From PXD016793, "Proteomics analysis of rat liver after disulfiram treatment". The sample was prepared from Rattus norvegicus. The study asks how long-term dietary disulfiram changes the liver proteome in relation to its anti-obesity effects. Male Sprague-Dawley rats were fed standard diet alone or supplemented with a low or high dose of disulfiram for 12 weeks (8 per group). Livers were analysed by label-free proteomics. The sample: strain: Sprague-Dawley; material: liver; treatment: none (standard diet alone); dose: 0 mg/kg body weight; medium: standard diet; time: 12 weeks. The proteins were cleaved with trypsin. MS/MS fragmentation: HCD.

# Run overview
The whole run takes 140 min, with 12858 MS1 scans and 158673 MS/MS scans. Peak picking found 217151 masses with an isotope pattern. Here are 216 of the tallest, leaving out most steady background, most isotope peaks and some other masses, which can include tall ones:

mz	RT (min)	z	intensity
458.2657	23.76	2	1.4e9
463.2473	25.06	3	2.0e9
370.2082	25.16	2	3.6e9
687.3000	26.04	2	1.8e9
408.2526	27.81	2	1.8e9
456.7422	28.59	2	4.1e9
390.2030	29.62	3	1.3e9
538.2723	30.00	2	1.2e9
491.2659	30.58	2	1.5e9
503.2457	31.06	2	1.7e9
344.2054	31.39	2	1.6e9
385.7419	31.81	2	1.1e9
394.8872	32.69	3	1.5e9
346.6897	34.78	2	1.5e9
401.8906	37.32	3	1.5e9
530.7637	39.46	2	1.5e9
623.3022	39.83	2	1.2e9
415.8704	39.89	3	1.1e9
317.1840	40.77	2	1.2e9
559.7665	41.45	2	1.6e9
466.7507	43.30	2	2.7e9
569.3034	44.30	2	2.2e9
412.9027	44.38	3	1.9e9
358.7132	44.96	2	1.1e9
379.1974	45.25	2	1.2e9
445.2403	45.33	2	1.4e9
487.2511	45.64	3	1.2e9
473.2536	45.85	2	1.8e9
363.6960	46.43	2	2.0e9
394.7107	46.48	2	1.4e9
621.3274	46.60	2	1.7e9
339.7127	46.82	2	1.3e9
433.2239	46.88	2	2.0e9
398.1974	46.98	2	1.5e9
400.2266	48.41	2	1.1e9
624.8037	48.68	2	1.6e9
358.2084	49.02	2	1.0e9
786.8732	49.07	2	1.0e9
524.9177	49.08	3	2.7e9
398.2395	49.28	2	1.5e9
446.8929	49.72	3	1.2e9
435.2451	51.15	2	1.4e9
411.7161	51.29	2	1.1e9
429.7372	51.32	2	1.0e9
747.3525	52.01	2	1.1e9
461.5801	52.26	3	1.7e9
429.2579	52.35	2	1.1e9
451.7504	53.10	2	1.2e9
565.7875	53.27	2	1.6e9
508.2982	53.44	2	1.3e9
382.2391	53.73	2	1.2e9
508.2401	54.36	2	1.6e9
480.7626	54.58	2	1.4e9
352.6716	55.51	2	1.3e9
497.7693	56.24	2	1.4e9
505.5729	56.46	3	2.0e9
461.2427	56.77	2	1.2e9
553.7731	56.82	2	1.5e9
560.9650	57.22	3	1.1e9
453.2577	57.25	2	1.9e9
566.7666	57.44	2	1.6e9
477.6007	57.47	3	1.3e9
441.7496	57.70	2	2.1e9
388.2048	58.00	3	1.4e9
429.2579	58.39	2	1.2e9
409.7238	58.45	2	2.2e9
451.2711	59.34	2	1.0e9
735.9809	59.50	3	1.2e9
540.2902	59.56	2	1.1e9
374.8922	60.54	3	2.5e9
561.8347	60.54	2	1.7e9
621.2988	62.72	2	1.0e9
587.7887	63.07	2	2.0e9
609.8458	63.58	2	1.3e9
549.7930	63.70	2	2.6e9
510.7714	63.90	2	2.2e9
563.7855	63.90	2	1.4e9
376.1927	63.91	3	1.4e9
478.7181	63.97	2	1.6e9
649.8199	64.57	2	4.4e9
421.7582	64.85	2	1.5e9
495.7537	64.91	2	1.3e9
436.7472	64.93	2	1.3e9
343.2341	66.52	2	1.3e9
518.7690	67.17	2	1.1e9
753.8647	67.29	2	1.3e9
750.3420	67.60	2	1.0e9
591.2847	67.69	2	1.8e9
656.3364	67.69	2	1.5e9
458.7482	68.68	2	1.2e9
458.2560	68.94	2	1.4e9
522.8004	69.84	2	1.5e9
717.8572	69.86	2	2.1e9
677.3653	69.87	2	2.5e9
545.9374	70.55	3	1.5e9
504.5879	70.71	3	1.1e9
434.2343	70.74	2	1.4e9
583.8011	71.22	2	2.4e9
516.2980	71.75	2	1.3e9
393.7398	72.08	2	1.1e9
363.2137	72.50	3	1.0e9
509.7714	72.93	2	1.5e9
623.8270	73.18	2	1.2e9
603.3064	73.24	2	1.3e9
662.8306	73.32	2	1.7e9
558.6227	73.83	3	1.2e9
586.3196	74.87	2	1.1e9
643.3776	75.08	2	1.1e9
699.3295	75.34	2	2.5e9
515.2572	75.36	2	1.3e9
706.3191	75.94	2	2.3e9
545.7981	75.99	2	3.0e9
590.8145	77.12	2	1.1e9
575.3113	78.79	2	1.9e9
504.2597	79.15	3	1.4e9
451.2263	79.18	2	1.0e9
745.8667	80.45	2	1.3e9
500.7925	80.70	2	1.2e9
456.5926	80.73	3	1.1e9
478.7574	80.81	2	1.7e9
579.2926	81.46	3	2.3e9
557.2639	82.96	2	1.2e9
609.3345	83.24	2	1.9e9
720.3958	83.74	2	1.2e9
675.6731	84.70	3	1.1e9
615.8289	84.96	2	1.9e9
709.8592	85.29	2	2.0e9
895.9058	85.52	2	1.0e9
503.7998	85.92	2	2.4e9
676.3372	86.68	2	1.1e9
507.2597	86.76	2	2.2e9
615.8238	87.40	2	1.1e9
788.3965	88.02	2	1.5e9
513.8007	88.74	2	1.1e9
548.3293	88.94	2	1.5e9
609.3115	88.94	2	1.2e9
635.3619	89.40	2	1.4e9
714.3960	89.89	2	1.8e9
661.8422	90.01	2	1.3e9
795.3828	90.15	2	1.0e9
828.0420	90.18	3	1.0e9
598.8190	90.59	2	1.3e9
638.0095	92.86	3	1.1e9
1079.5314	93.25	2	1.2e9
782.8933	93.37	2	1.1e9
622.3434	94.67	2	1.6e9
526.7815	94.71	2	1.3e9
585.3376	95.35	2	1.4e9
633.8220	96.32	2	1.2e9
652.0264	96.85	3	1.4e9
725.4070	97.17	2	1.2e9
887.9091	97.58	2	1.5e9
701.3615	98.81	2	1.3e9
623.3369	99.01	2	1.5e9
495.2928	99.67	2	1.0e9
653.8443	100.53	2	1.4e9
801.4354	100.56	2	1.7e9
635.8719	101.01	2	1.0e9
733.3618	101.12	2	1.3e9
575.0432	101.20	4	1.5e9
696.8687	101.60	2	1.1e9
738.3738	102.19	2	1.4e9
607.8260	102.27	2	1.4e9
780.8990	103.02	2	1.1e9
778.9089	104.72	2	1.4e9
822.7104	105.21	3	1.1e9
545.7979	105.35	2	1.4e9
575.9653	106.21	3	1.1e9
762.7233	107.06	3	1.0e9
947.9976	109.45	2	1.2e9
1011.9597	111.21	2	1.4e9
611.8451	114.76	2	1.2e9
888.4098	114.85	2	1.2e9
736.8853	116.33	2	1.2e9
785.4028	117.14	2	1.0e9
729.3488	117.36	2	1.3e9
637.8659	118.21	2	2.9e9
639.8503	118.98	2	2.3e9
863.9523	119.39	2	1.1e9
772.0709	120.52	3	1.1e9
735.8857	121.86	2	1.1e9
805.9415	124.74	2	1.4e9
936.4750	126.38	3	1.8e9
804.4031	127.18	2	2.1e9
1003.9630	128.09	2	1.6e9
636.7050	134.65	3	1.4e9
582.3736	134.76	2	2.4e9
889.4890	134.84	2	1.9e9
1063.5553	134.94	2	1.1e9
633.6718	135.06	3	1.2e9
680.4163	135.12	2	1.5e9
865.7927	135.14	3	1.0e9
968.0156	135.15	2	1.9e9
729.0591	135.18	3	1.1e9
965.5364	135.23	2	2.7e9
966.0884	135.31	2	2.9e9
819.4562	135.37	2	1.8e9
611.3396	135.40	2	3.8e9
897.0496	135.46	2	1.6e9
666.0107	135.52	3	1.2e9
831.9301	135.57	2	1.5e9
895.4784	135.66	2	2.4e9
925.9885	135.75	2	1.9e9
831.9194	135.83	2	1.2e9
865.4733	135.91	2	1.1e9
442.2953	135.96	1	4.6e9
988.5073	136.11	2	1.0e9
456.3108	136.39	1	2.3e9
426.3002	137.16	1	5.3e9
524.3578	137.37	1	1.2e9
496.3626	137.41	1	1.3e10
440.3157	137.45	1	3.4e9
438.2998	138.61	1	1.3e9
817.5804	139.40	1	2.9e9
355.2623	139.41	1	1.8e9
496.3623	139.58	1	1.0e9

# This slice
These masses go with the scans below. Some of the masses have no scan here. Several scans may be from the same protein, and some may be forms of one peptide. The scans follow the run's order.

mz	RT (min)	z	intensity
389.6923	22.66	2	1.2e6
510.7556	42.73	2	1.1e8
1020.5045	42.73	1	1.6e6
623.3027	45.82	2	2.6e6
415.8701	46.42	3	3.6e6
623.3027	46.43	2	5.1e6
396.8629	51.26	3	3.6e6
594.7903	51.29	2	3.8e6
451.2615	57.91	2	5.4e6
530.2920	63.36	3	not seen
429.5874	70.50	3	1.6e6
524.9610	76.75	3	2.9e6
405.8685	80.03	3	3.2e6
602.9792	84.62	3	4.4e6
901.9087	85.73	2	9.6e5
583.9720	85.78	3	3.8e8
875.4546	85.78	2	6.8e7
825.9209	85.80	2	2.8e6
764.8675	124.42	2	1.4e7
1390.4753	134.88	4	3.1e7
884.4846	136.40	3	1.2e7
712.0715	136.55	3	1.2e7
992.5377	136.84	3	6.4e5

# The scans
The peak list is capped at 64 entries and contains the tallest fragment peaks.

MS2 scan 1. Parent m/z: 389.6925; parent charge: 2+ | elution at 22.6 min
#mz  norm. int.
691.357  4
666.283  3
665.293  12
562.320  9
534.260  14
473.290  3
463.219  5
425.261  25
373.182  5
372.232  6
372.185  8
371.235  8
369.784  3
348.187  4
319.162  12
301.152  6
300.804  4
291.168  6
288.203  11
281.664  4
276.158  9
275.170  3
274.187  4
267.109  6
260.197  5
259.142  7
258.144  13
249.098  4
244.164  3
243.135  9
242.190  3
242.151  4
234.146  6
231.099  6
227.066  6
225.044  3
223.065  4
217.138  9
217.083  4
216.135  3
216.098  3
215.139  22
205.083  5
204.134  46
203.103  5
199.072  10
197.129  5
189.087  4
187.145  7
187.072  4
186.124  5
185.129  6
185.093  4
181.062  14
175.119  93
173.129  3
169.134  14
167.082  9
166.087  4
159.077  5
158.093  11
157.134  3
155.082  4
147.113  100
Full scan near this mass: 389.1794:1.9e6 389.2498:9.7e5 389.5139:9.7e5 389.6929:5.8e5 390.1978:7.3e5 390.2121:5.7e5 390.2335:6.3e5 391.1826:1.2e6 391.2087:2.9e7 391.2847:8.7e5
Fragment annotation: y1 = 147.113, y2 = 234.146, y3 = 348.187, y4 = 463.219, y5 = 534.260, y6 = 665.293, y2-H2O = 216.135, a2 = 217.138
Leading candidate: IMADNSK
P(correct): 99%

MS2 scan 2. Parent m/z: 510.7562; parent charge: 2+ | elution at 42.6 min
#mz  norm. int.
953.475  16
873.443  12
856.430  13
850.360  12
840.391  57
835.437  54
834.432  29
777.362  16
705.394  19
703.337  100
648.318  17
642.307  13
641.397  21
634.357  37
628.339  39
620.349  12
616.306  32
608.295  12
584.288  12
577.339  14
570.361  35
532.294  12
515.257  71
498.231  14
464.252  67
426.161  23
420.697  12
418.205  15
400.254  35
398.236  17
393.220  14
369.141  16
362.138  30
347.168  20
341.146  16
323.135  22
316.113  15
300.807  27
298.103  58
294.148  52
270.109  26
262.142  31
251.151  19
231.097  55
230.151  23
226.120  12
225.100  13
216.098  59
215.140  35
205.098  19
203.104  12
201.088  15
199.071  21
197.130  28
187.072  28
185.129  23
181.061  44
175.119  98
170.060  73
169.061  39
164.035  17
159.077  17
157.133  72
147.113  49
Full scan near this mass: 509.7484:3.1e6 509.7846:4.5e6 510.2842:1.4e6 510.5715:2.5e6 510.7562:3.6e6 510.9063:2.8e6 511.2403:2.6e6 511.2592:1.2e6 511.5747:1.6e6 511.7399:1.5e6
Fragment annotation: y1 = 147.113, y2 = 294.148, y3 = 393.220, y4 = 464.252, y5 = 577.339, y6 = 634.357, y7 = 705.394, y8 = 834.432, b2 = 187.072, b3 = 316.113, y2-CH4SO = 230.151, y4-CH4SO = 400.254, y6-CH4SO = 570.361, y7-CH4SO = 641.397, y9-H2O = 873.443, b2-H2O = 169.061, b3-H2O = 298.103, b4-H2O = 369.141, b5-H2O = 426.161, a2 = 159.077
Leading candidate: EGEAGIAVM(+15.99)K
P(correct): 99%

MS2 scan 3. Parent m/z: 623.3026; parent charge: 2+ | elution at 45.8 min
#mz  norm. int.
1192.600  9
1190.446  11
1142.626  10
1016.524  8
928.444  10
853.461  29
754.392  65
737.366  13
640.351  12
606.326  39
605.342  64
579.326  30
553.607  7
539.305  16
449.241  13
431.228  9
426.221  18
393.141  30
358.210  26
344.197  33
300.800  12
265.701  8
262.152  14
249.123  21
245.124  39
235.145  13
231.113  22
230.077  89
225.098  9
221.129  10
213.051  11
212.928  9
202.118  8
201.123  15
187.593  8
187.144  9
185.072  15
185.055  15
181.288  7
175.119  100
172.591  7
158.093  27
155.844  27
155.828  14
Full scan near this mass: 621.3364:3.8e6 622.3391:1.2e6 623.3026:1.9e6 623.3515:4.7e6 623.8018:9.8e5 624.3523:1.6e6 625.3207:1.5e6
Fragment annotation: y1 = 175.119, y3 = 426.221, y4 = 539.305, y5 = 640.351, y6 = 754.392, y7 = 853.461, y8 = 1016.524, b2 = 230.077, b3 = 393.141, y1-NH3 = 158.093, y6-NH3 = 737.366, b2-NH3 = 213.051
Leading candidate: DNYVNTIGH(+57.02)R
P(correct): 75%

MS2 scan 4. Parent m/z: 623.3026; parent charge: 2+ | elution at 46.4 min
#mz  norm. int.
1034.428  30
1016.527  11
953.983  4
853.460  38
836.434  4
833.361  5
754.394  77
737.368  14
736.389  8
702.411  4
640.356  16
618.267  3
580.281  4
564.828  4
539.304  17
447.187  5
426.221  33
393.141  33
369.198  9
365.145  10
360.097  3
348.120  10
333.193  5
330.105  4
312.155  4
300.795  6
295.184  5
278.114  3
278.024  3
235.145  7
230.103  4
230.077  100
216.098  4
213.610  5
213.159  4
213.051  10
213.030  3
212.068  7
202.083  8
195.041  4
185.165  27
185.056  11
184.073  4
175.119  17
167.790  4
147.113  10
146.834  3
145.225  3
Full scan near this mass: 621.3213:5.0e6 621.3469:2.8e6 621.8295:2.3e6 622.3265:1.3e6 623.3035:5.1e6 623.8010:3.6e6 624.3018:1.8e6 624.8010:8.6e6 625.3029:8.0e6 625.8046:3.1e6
Fragment annotation: y1 = 175.119, y2 = 369.198, y3 = 426.221, y4 = 539.304, y5 = 640.356, y6 = 754.394, y7 = 853.460, y8 = 1016.527, b2 = 230.077, b3 = 393.141, y6-H2O = 736.389, y6-NH3 = 737.368, y7-NH3 = 836.434, b2-H2O = 212.068, b2-NH3 = 213.051, a2 = 202.083, a3 = 365.145, internal NT = 216.098, internal NY = 278.114
Leading candidate: DNYVNTIGH(+57.02)R
P(correct): 90%

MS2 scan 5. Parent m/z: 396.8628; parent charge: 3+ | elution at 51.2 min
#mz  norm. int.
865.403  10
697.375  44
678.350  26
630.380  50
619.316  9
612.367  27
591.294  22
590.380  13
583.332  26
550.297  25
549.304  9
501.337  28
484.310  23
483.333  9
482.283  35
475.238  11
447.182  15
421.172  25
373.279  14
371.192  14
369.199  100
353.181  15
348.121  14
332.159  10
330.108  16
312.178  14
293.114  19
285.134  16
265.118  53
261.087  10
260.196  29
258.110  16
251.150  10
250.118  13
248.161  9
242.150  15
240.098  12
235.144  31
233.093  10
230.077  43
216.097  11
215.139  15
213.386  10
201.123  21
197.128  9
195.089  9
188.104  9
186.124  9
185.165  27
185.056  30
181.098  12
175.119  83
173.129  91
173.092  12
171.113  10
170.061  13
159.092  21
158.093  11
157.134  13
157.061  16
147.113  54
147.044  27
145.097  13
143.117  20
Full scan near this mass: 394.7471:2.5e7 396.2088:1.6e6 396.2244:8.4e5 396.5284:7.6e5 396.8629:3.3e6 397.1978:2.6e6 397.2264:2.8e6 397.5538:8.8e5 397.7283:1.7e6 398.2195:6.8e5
Compared with scan 4, the neutral mass is about 57.02 Da lighter. The peaks in common include that scan's b2 and y1. Shifted by that mass: that scan's y2 to 312.178, y3 to 369.199, y4 to 482.283, y5 to 583.332, y6 to 697.375.
Fragment annotation: y1 = 175.119, y2 = 312.178, y3 = 369.199, y4 = 482.283, y5 = 583.332, y6 = 697.375, b2 = 230.077, y1-NH3 = 158.093
Leading candidate: DNYVNTIGHR
P(correct): 99%

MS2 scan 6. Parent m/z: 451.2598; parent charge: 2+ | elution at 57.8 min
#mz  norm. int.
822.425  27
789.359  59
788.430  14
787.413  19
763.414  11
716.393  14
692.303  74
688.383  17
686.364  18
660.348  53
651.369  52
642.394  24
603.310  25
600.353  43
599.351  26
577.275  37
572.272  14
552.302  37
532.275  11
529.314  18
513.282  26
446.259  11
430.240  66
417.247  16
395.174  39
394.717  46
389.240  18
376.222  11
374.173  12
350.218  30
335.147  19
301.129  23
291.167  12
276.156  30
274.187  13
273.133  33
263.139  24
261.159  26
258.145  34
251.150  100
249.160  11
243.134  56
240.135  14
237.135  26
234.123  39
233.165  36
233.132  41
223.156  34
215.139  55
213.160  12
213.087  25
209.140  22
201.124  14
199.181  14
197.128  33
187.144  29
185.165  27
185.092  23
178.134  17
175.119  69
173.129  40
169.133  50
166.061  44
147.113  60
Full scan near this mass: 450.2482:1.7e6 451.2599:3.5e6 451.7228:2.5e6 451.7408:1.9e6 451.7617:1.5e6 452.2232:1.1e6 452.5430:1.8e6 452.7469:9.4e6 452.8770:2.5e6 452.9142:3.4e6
Fragment annotation: y1 = 147.113, y2 = 276.156, y3 = 389.240, y4 = 552.302, y5 = 651.369, y6 = 788.430, y6²⁺ = 394.717, b2 = 251.150, b3 = 350.218, b4 = 513.282, y2-H2O = 258.145, a2 = 223.156, internal VYL = 376.222
Leading candidate: LHVYLEK
P(correct): 99%

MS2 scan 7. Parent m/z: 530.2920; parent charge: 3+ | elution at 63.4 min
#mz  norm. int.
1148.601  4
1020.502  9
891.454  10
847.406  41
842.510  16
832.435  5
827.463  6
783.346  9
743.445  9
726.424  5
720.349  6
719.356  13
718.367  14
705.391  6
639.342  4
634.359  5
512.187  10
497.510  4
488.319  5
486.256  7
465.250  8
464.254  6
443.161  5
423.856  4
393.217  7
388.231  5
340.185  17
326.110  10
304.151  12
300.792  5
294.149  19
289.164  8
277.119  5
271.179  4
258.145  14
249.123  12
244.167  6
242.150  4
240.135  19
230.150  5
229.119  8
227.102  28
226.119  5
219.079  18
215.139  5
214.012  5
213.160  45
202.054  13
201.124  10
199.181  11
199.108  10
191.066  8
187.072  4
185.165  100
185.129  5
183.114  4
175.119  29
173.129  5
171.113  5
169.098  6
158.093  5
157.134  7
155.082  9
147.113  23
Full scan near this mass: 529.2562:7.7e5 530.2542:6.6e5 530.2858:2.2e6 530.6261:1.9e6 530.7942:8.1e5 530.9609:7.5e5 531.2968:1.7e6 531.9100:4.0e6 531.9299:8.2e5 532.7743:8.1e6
Against scan 2, this peptide measures about 568.36 Da heavier. Shared peaks include that scan's y1, y2, y3, y4, y6 and y7.
Fragment annotation: y1 = 147.113, y2 = 294.149, y3 = 393.217, y4 = 464.254, y6 = 634.359, y7 = 705.391, y9 = 891.454, y10 = 1020.502, y11 = 1148.601, b2 = 213.160, y2-CH4SO = 230.150, y2-NH3 = 277.119, y9-CH4SO = 827.463, a2 = 185.165, internal AGI = 242.150, internal VEKE = 486.256
Leading candidate: VLVEKEGEAGIAVM(+15.99)K
P(correct): 99%
Looks chimeric with: LVEGC(+57.02)LVGGR (2+), giving y1 = 175.119, y3 = 289.164, y4 = 388.231, y7 = 718.367, y8 = 847.406

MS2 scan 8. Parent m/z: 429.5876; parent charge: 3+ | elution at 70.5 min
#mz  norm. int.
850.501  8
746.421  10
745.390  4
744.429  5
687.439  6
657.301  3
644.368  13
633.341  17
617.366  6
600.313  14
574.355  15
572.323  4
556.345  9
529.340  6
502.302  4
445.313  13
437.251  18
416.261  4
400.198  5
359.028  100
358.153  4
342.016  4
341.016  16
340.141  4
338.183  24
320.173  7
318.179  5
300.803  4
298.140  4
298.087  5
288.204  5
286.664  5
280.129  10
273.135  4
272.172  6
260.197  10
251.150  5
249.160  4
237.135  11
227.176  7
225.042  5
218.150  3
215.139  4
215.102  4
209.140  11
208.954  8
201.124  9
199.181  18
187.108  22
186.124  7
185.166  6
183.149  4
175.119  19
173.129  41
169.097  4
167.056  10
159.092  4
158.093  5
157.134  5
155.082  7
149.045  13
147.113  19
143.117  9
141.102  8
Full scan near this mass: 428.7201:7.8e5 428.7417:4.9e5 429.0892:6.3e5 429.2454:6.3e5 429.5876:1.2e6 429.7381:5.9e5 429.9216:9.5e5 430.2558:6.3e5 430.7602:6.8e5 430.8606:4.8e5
Fragment annotation: y1 = 147.113, y2 = 260.197, y3 = 445.313, y4 = 574.355, y5 = 687.439, y6 = 850.501, b2 = 201.124, b3 = 338.183, b4 = 437.251, b5 = 600.313, y4-H2O = 556.345, b3-H2O = 320.173, a2 = 173.129, a5 = 572.323, internal HVY = 400.198
Leading candidate: SLHVYLEK(+57.02)LK
P(correct): 75%

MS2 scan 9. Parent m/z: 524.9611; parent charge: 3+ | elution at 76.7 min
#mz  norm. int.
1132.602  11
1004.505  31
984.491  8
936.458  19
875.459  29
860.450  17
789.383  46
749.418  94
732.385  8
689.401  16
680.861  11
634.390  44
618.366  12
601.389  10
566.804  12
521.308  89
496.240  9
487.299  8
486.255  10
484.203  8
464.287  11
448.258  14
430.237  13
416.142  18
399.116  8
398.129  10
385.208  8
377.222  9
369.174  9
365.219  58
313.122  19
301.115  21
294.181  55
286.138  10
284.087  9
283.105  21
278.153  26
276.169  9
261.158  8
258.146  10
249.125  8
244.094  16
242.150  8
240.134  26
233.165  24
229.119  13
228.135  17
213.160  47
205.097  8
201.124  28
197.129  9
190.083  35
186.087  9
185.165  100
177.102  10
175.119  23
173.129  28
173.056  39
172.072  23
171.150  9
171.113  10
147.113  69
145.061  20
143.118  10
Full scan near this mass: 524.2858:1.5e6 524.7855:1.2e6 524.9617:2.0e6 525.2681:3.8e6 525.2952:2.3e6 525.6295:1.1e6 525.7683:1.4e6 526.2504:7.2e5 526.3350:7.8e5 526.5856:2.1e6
Against scan 7, this peptide measures about 15.99 Da lighter. Recurring here: that scan's b2 and y1. Shifted by that mass: that scan's y2 to 278.153, y3 to 377.222, y4 to 448.258, y6 to 618.366, y7 to 689.401.
Fragment annotation: y1 = 147.113, y2 = 278.153, y3 = 377.222, y4 = 448.258, y6 = 618.366, y7 = 689.401, y9 = 875.459, y10 = 1004.505, y11 = 1132.602, y11²⁺ = 566.804, y13²⁺ = 680.861, b2 = 213.160, a2 = 185.165, internal AGI = 242.150, internal VEKE = 486.255
Leading candidate: VLVEKEGEAGIAVMK
P(correct): 99%

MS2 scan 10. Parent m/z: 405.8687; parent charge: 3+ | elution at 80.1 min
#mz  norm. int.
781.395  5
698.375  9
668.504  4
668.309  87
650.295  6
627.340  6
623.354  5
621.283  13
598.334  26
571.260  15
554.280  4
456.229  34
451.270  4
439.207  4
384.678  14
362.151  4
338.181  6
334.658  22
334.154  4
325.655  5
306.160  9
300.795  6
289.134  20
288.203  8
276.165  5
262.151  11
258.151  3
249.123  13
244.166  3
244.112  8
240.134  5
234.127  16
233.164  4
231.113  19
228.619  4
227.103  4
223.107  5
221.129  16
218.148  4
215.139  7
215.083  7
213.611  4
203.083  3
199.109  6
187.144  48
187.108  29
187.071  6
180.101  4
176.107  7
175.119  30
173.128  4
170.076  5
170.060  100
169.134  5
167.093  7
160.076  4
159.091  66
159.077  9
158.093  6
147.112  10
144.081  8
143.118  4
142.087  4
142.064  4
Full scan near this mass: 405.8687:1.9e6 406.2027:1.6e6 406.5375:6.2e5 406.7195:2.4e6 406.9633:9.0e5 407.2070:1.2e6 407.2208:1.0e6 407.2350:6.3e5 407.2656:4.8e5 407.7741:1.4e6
Fragment annotation: y1 = 175.119, y2 = 262.151, y3 = 456.229, y3²⁺ = 228.619, y4 = 571.260, y5 = 668.309, y5²⁺ = 334.658, y6 = 781.395, b2 = 334.154, y1-NH3 = 158.093, y3-NH3 = 439.207, y5-H2O = 650.295, y5-H2O²⁺ = 325.655, a2 = 306.160, imm W = 159.091
Leading candidate: WFTIPDH(+57.02)SR
P(correct): 90%

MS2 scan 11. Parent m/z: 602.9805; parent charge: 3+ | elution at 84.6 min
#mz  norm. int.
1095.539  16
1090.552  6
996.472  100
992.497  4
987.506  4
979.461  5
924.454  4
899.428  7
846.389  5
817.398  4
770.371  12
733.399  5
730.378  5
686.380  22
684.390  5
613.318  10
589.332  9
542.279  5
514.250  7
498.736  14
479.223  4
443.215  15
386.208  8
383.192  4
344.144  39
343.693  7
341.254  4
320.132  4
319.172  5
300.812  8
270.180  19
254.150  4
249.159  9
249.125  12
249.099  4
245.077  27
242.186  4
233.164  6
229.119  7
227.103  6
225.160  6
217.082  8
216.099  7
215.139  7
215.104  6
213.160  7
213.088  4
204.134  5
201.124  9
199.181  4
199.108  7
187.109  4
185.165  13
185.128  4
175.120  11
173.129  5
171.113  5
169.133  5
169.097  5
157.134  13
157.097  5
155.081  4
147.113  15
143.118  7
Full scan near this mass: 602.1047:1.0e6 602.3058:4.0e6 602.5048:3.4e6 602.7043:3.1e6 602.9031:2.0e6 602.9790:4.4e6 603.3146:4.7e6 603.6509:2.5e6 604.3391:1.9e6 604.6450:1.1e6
Fragment annotation: y1 = 147.113, y6 = 770.371, y7 = 899.428, y8 = 996.472, y8²⁺ = 498.736, y9 = 1095.539, b2 = 157.097, b3 = 270.180, b6 = 613.318, y5-H2O²⁺ = 319.172, y14-NH3²⁺ = 817.398, a3 = 242.186, internal VDE = 344.144, internal VDEV = 443.215
Leading candidate: VGLVDEVVPEDQVH(+57.02)SK
P(correct): 55%
Competing matches: VGLVDEVVPEDQVHSK(+57.02) - 15%
The peaks do not settle the modification site.

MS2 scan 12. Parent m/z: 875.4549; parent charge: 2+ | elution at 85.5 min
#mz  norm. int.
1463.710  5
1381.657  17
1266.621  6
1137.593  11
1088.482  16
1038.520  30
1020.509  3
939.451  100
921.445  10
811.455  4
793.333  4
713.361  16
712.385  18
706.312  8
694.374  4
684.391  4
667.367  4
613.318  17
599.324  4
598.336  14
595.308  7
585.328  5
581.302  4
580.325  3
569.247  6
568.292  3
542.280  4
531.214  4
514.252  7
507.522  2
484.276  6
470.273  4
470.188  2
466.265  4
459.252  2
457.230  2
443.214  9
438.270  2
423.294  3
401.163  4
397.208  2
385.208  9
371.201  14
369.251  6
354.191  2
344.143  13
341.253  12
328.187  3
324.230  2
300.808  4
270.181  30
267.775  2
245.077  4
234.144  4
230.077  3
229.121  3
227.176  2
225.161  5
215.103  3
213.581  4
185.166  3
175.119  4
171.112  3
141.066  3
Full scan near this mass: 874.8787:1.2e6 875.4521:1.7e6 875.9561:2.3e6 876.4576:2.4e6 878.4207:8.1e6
Fragment annotation: y2 = 234.144, y3 = 371.201, y4 = 470.273, y5 = 598.336, y6 = 713.361, y8 = 939.451, y9 = 1038.520, y10 = 1137.593, y11 = 1266.621, y12 = 1381.657, b3 = 270.181, b4 = 369.251, b5 = 484.276, b6 = 613.318, b7 = 712.385, b8 = 811.455, y5-H2O = 580.325, y5-NH3 = 581.302, y8-H2O = 921.445, y9-H2O = 1020.509, y13-NH3 = 1463.710, b5-H2O = 466.265, b6-H2O = 595.308, b7-H2O = 694.374, a4 = 341.253, a7 = 684.391, internal GL = 171.112, internal VD = 215.103, internal DE = 245.077, internal LVD = 328.187, internal VDE = 344.143, internal GLVD = 385.208, internal VDEV = 443.214, internal LVDE = 457.230, internal PEDQ = 470.188, internal PEDQVH = 706.312
Leading candidate: VGLVDEVVPEDQVHSK
P(correct): 99%

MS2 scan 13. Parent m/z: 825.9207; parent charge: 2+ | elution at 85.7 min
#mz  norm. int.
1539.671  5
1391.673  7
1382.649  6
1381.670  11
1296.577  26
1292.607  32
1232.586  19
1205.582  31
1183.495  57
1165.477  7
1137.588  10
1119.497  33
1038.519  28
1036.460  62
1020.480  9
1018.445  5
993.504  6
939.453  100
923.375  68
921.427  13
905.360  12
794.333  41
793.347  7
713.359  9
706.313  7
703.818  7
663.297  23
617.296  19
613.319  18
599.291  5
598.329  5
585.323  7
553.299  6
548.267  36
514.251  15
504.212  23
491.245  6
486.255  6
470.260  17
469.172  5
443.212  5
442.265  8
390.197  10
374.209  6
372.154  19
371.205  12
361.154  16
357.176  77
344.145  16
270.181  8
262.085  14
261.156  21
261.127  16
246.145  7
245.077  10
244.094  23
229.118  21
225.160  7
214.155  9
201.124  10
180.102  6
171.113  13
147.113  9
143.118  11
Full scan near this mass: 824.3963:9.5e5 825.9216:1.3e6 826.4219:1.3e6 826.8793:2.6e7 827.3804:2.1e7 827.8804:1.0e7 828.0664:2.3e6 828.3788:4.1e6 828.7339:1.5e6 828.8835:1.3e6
Relative to scan 12, this peptide measures about 99.07 Da lighter. The two peak together, so the shorter may have broken off the longer in the ion source. The peaks in common include scan 12's y3, y5, y6, y8, y9, y10 and y12. Shifted by that mass: that scan's b3 to 171.113 (b2 here), b4 to 270.181 (b3 here), b6 to 514.251 (b5 here), b7 to 613.319 (b6 here).
Fragment annotation: y1 = 147.113, y3 = 371.205, y5 = 598.329, y6 = 713.359, y8 = 939.453, y9 = 1038.519, y10 = 1137.588, y12 = 1381.670, b2 = 171.113, b3 = 270.181, b5 = 514.251, b6 = 613.319, a2 = 143.118, a5 = 486.255, a6 = 585.323, internal VDE = 344.145, internal VDEV = 443.212, internal PEDQVH = 706.313
Leading candidate: GLVDEVVPEDQVHSK
P(correct): 99%

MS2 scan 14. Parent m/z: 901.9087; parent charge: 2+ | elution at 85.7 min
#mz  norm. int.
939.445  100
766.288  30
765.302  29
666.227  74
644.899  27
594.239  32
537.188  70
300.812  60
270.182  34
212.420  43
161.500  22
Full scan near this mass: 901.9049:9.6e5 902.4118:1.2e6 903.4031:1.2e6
Fragment annotation: y8 = 939.445, b3 = 270.182, b5 = 537.188, b6 = 666.227, b7 = 765.302
Leading candidate: VGLVDEVVPEDQVHSK plus an iron(III) ion in place of three protons (+52.911 Da), site not determined
P(correct): 40%

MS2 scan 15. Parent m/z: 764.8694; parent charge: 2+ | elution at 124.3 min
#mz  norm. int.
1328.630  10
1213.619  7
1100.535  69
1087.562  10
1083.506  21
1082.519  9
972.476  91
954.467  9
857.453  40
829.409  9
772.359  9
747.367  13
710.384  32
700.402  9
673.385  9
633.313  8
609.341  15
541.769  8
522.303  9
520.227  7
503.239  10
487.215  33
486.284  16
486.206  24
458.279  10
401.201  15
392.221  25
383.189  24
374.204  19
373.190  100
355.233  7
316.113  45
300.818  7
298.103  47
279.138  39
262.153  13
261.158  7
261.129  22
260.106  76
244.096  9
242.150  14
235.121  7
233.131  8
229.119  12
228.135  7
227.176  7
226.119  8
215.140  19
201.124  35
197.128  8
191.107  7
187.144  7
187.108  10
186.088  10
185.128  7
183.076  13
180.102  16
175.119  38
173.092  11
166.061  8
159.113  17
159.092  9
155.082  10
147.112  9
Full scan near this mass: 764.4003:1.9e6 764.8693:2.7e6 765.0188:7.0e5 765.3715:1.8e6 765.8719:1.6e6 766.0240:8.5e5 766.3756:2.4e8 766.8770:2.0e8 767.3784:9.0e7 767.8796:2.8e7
Fragment annotation: y1 = 175.119, y2 = 262.153, y4 = 522.303, y5 = 609.341, y6 = 710.384, y7 = 857.453, y8 = 972.476, y9 = 1100.535, y10 = 1213.619, y11 = 1328.630, b3 = 316.113, y8-H2O = 954.467, y9-H2O = 1082.519, y9-NH3 = 1083.506, y9-H2O²⁺ = 541.769, b2-H2O = 183.076, b3-H2O = 298.103, a2 = 173.092
Leading candidate: EADIQN(+0.98)FTSFISR
P(correct): 99%

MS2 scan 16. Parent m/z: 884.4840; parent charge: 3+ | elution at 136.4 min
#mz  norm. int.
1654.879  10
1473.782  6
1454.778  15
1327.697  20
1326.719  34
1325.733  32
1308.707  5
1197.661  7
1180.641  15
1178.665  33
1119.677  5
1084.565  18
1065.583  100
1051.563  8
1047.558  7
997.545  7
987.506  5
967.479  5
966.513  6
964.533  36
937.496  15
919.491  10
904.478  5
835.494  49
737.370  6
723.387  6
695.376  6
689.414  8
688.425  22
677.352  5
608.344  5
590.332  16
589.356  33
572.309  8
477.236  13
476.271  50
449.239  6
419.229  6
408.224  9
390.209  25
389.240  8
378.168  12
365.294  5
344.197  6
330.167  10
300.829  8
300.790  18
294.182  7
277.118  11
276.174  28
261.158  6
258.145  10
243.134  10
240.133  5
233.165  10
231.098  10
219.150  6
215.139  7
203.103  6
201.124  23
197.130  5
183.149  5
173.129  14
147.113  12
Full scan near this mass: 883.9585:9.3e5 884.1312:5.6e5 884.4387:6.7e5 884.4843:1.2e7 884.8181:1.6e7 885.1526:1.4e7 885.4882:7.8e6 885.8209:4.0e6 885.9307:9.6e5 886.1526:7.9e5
Fragment annotation: y1 = 147.113, y3 = 389.240, y4 = 476.271, y5 = 589.356, y6 = 688.425, y7 = 835.494, y8 = 964.533, y9 = 1065.583, y10 = 1178.665, y11 = 1325.733, y12 = 1454.778, y14 = 1654.879, b2 = 276.174, b3 = 390.209, b9 = 997.545, b11 = 1197.661, b13 = 1473.782, y2-H2O = 258.145, y16-NH3²⁺ = 919.491, b11-NH3 = 1180.641, b11-H2O²⁺ = 590.332, internal SL-CO = 173.129, internal PV = 197.130, internal SL = 201.124, internal TE-CO = 203.103, internal LT = 215.139, internal TE = 231.098, internal FL-CO = 233.165, internal LE = 243.134, internal FL = 261.158, internal EF = 277.118, internal PPV = 294.182, internal SLE = 330.167, internal TEF = 378.168, internal NPPV = 408.224, internal SLEF = 477.236, internal PPVNSL = 608.344
Leading candidate: FKNPPVNSLSLEFLTEFVISLEK
P(correct): 99%

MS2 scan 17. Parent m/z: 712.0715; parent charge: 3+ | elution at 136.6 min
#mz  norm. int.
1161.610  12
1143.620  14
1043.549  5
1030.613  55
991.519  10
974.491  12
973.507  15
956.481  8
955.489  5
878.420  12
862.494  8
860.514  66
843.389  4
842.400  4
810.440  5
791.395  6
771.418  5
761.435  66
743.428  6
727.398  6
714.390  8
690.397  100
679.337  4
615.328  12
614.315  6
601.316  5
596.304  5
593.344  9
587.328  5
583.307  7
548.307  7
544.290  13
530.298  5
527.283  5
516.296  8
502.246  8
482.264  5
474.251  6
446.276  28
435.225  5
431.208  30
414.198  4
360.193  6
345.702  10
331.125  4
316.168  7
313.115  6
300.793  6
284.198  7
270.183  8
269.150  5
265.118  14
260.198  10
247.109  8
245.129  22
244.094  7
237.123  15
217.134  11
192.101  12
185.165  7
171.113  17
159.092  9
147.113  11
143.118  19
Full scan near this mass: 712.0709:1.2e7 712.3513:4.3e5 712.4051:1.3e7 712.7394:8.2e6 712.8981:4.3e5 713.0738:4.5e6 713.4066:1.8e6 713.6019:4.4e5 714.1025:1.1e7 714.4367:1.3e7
Fragment annotation: y1 = 147.113, y2 = 260.198, y3 = 446.276, y4 = 593.344, y5 = 690.397, y5²⁺ = 345.702, y6 = 761.435, y7 = 860.514, y9 = 1030.613, b2 = 265.118, b4 = 435.225, b5 = 548.307, b7 = 791.395, b8 = 878.420, b9 = 991.519, b11 = 1161.610, b2-H2O = 247.109, b3-H2O = 360.193, b5-H2O = 530.298, b9-H2O = 973.507, b9-NH3 = 974.491, b11-H2O = 1143.620, a2 = 237.123, internal IG-CO = 143.118, internal IG = 171.113, internal PF-CO = 217.134, internal NE = 244.094, internal PF = 245.129, internal GIV = 270.183, internal IGL = 284.198, internal NES-H2O = 313.115, internal APF = 316.168, internal NES = 331.125, internal GLNE = 414.198, internal PFW = 431.208, internal APFW = 502.246, internal PFWL = 544.290, imm W = 159.092
Leading candidate: YTIGLNESLLGIVAPFWLK
P(correct): 99%

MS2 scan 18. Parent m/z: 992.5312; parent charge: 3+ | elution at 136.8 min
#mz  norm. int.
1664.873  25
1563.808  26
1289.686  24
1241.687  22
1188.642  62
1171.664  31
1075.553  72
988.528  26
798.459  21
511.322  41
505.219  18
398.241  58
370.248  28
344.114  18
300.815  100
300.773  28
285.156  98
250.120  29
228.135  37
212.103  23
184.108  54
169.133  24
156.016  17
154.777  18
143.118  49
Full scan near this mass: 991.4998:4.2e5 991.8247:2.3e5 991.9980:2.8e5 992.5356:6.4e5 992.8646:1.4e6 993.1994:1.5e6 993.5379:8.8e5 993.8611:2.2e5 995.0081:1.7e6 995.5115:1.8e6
Fragment annotation: y4 = 505.219, y8 = 988.528, y9 = 1075.553, y10 = 1188.642, y13 = 1563.808, y14 = 1664.873, b2 = 212.103, a2 = 184.108
Leading candidate: NPPVNSLSLEFLTEFVISLEKLENDK
P(correct): 90%

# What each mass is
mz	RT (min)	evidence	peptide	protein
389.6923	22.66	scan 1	IMADNSK	Eci1
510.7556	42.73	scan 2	EGEAGIAVM(+15.99)K	Eci1
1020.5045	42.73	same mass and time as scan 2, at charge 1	EGEAGIAVM(+15.99)K	Eci1
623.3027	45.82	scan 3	DNYVNTIGH(+57.02)R (uncertain)	Eci1, if the peptide is right
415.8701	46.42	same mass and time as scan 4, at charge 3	DNYVNTIGH(+57.02)R	Eci1
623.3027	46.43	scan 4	DNYVNTIGH(+57.02)R	Eci1
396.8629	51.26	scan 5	DNYVNTIGHR	Eci1
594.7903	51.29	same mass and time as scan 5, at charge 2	DNYVNTIGHR	Eci1
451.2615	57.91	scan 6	LHVYLEK	Eci1
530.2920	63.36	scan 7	VLVEKEGEAGIAVM(+15.99)K	Eci1
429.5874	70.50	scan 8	SLHVYLEK(+57.02)LK (uncertain)	Eci1, if the peptide is right
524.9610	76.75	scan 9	VLVEKEGEAGIAVMK	Eci1
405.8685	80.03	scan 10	WFTIPDH(+57.02)SR	Eci1
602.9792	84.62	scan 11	VGLVDEVVPEDQVH(+57.02)SK (uncertain)	Eci1, if the peptide is right
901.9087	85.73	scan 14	VGLVDEVVPEDQVHSK with an iron(III) ion in place of three protons (+52.911 Da) (unlocalised) (only a guess)	Eci1, if the peptide is right
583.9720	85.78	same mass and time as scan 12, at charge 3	VGLVDEVVPEDQVHSK	Eci1
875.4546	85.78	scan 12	VGLVDEVVPEDQVHSK	Eci1
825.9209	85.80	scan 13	GLVDEVVPEDQVHSK	Eci1
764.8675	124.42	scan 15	EADIQN(+0.98)FTSFISR	Eci1
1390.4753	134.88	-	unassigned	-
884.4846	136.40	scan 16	FKNPPVNSLSLEFLTEFVISLEK	Eci1
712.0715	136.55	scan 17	YTIGLNESLLGIVAPFWLK	Eci1
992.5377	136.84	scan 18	NPPVNSLSLEFLTEFVISLEKLENDK	Eci1

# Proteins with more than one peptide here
- Scans 1, 2, 4, 5, 6, 7, 9, 10, 12, 13, 15, 16, 17 and 18: 12 peptides of Enoyl-CoA delta isomerase 1, mitochondrial (Eci1, P23965). These scans cover residues 34-76, 152-187, 207-222, 230-238, 258-270 and 277-283 of its 289 residues. Scans 3, 8, 11 and 14 may belong here too.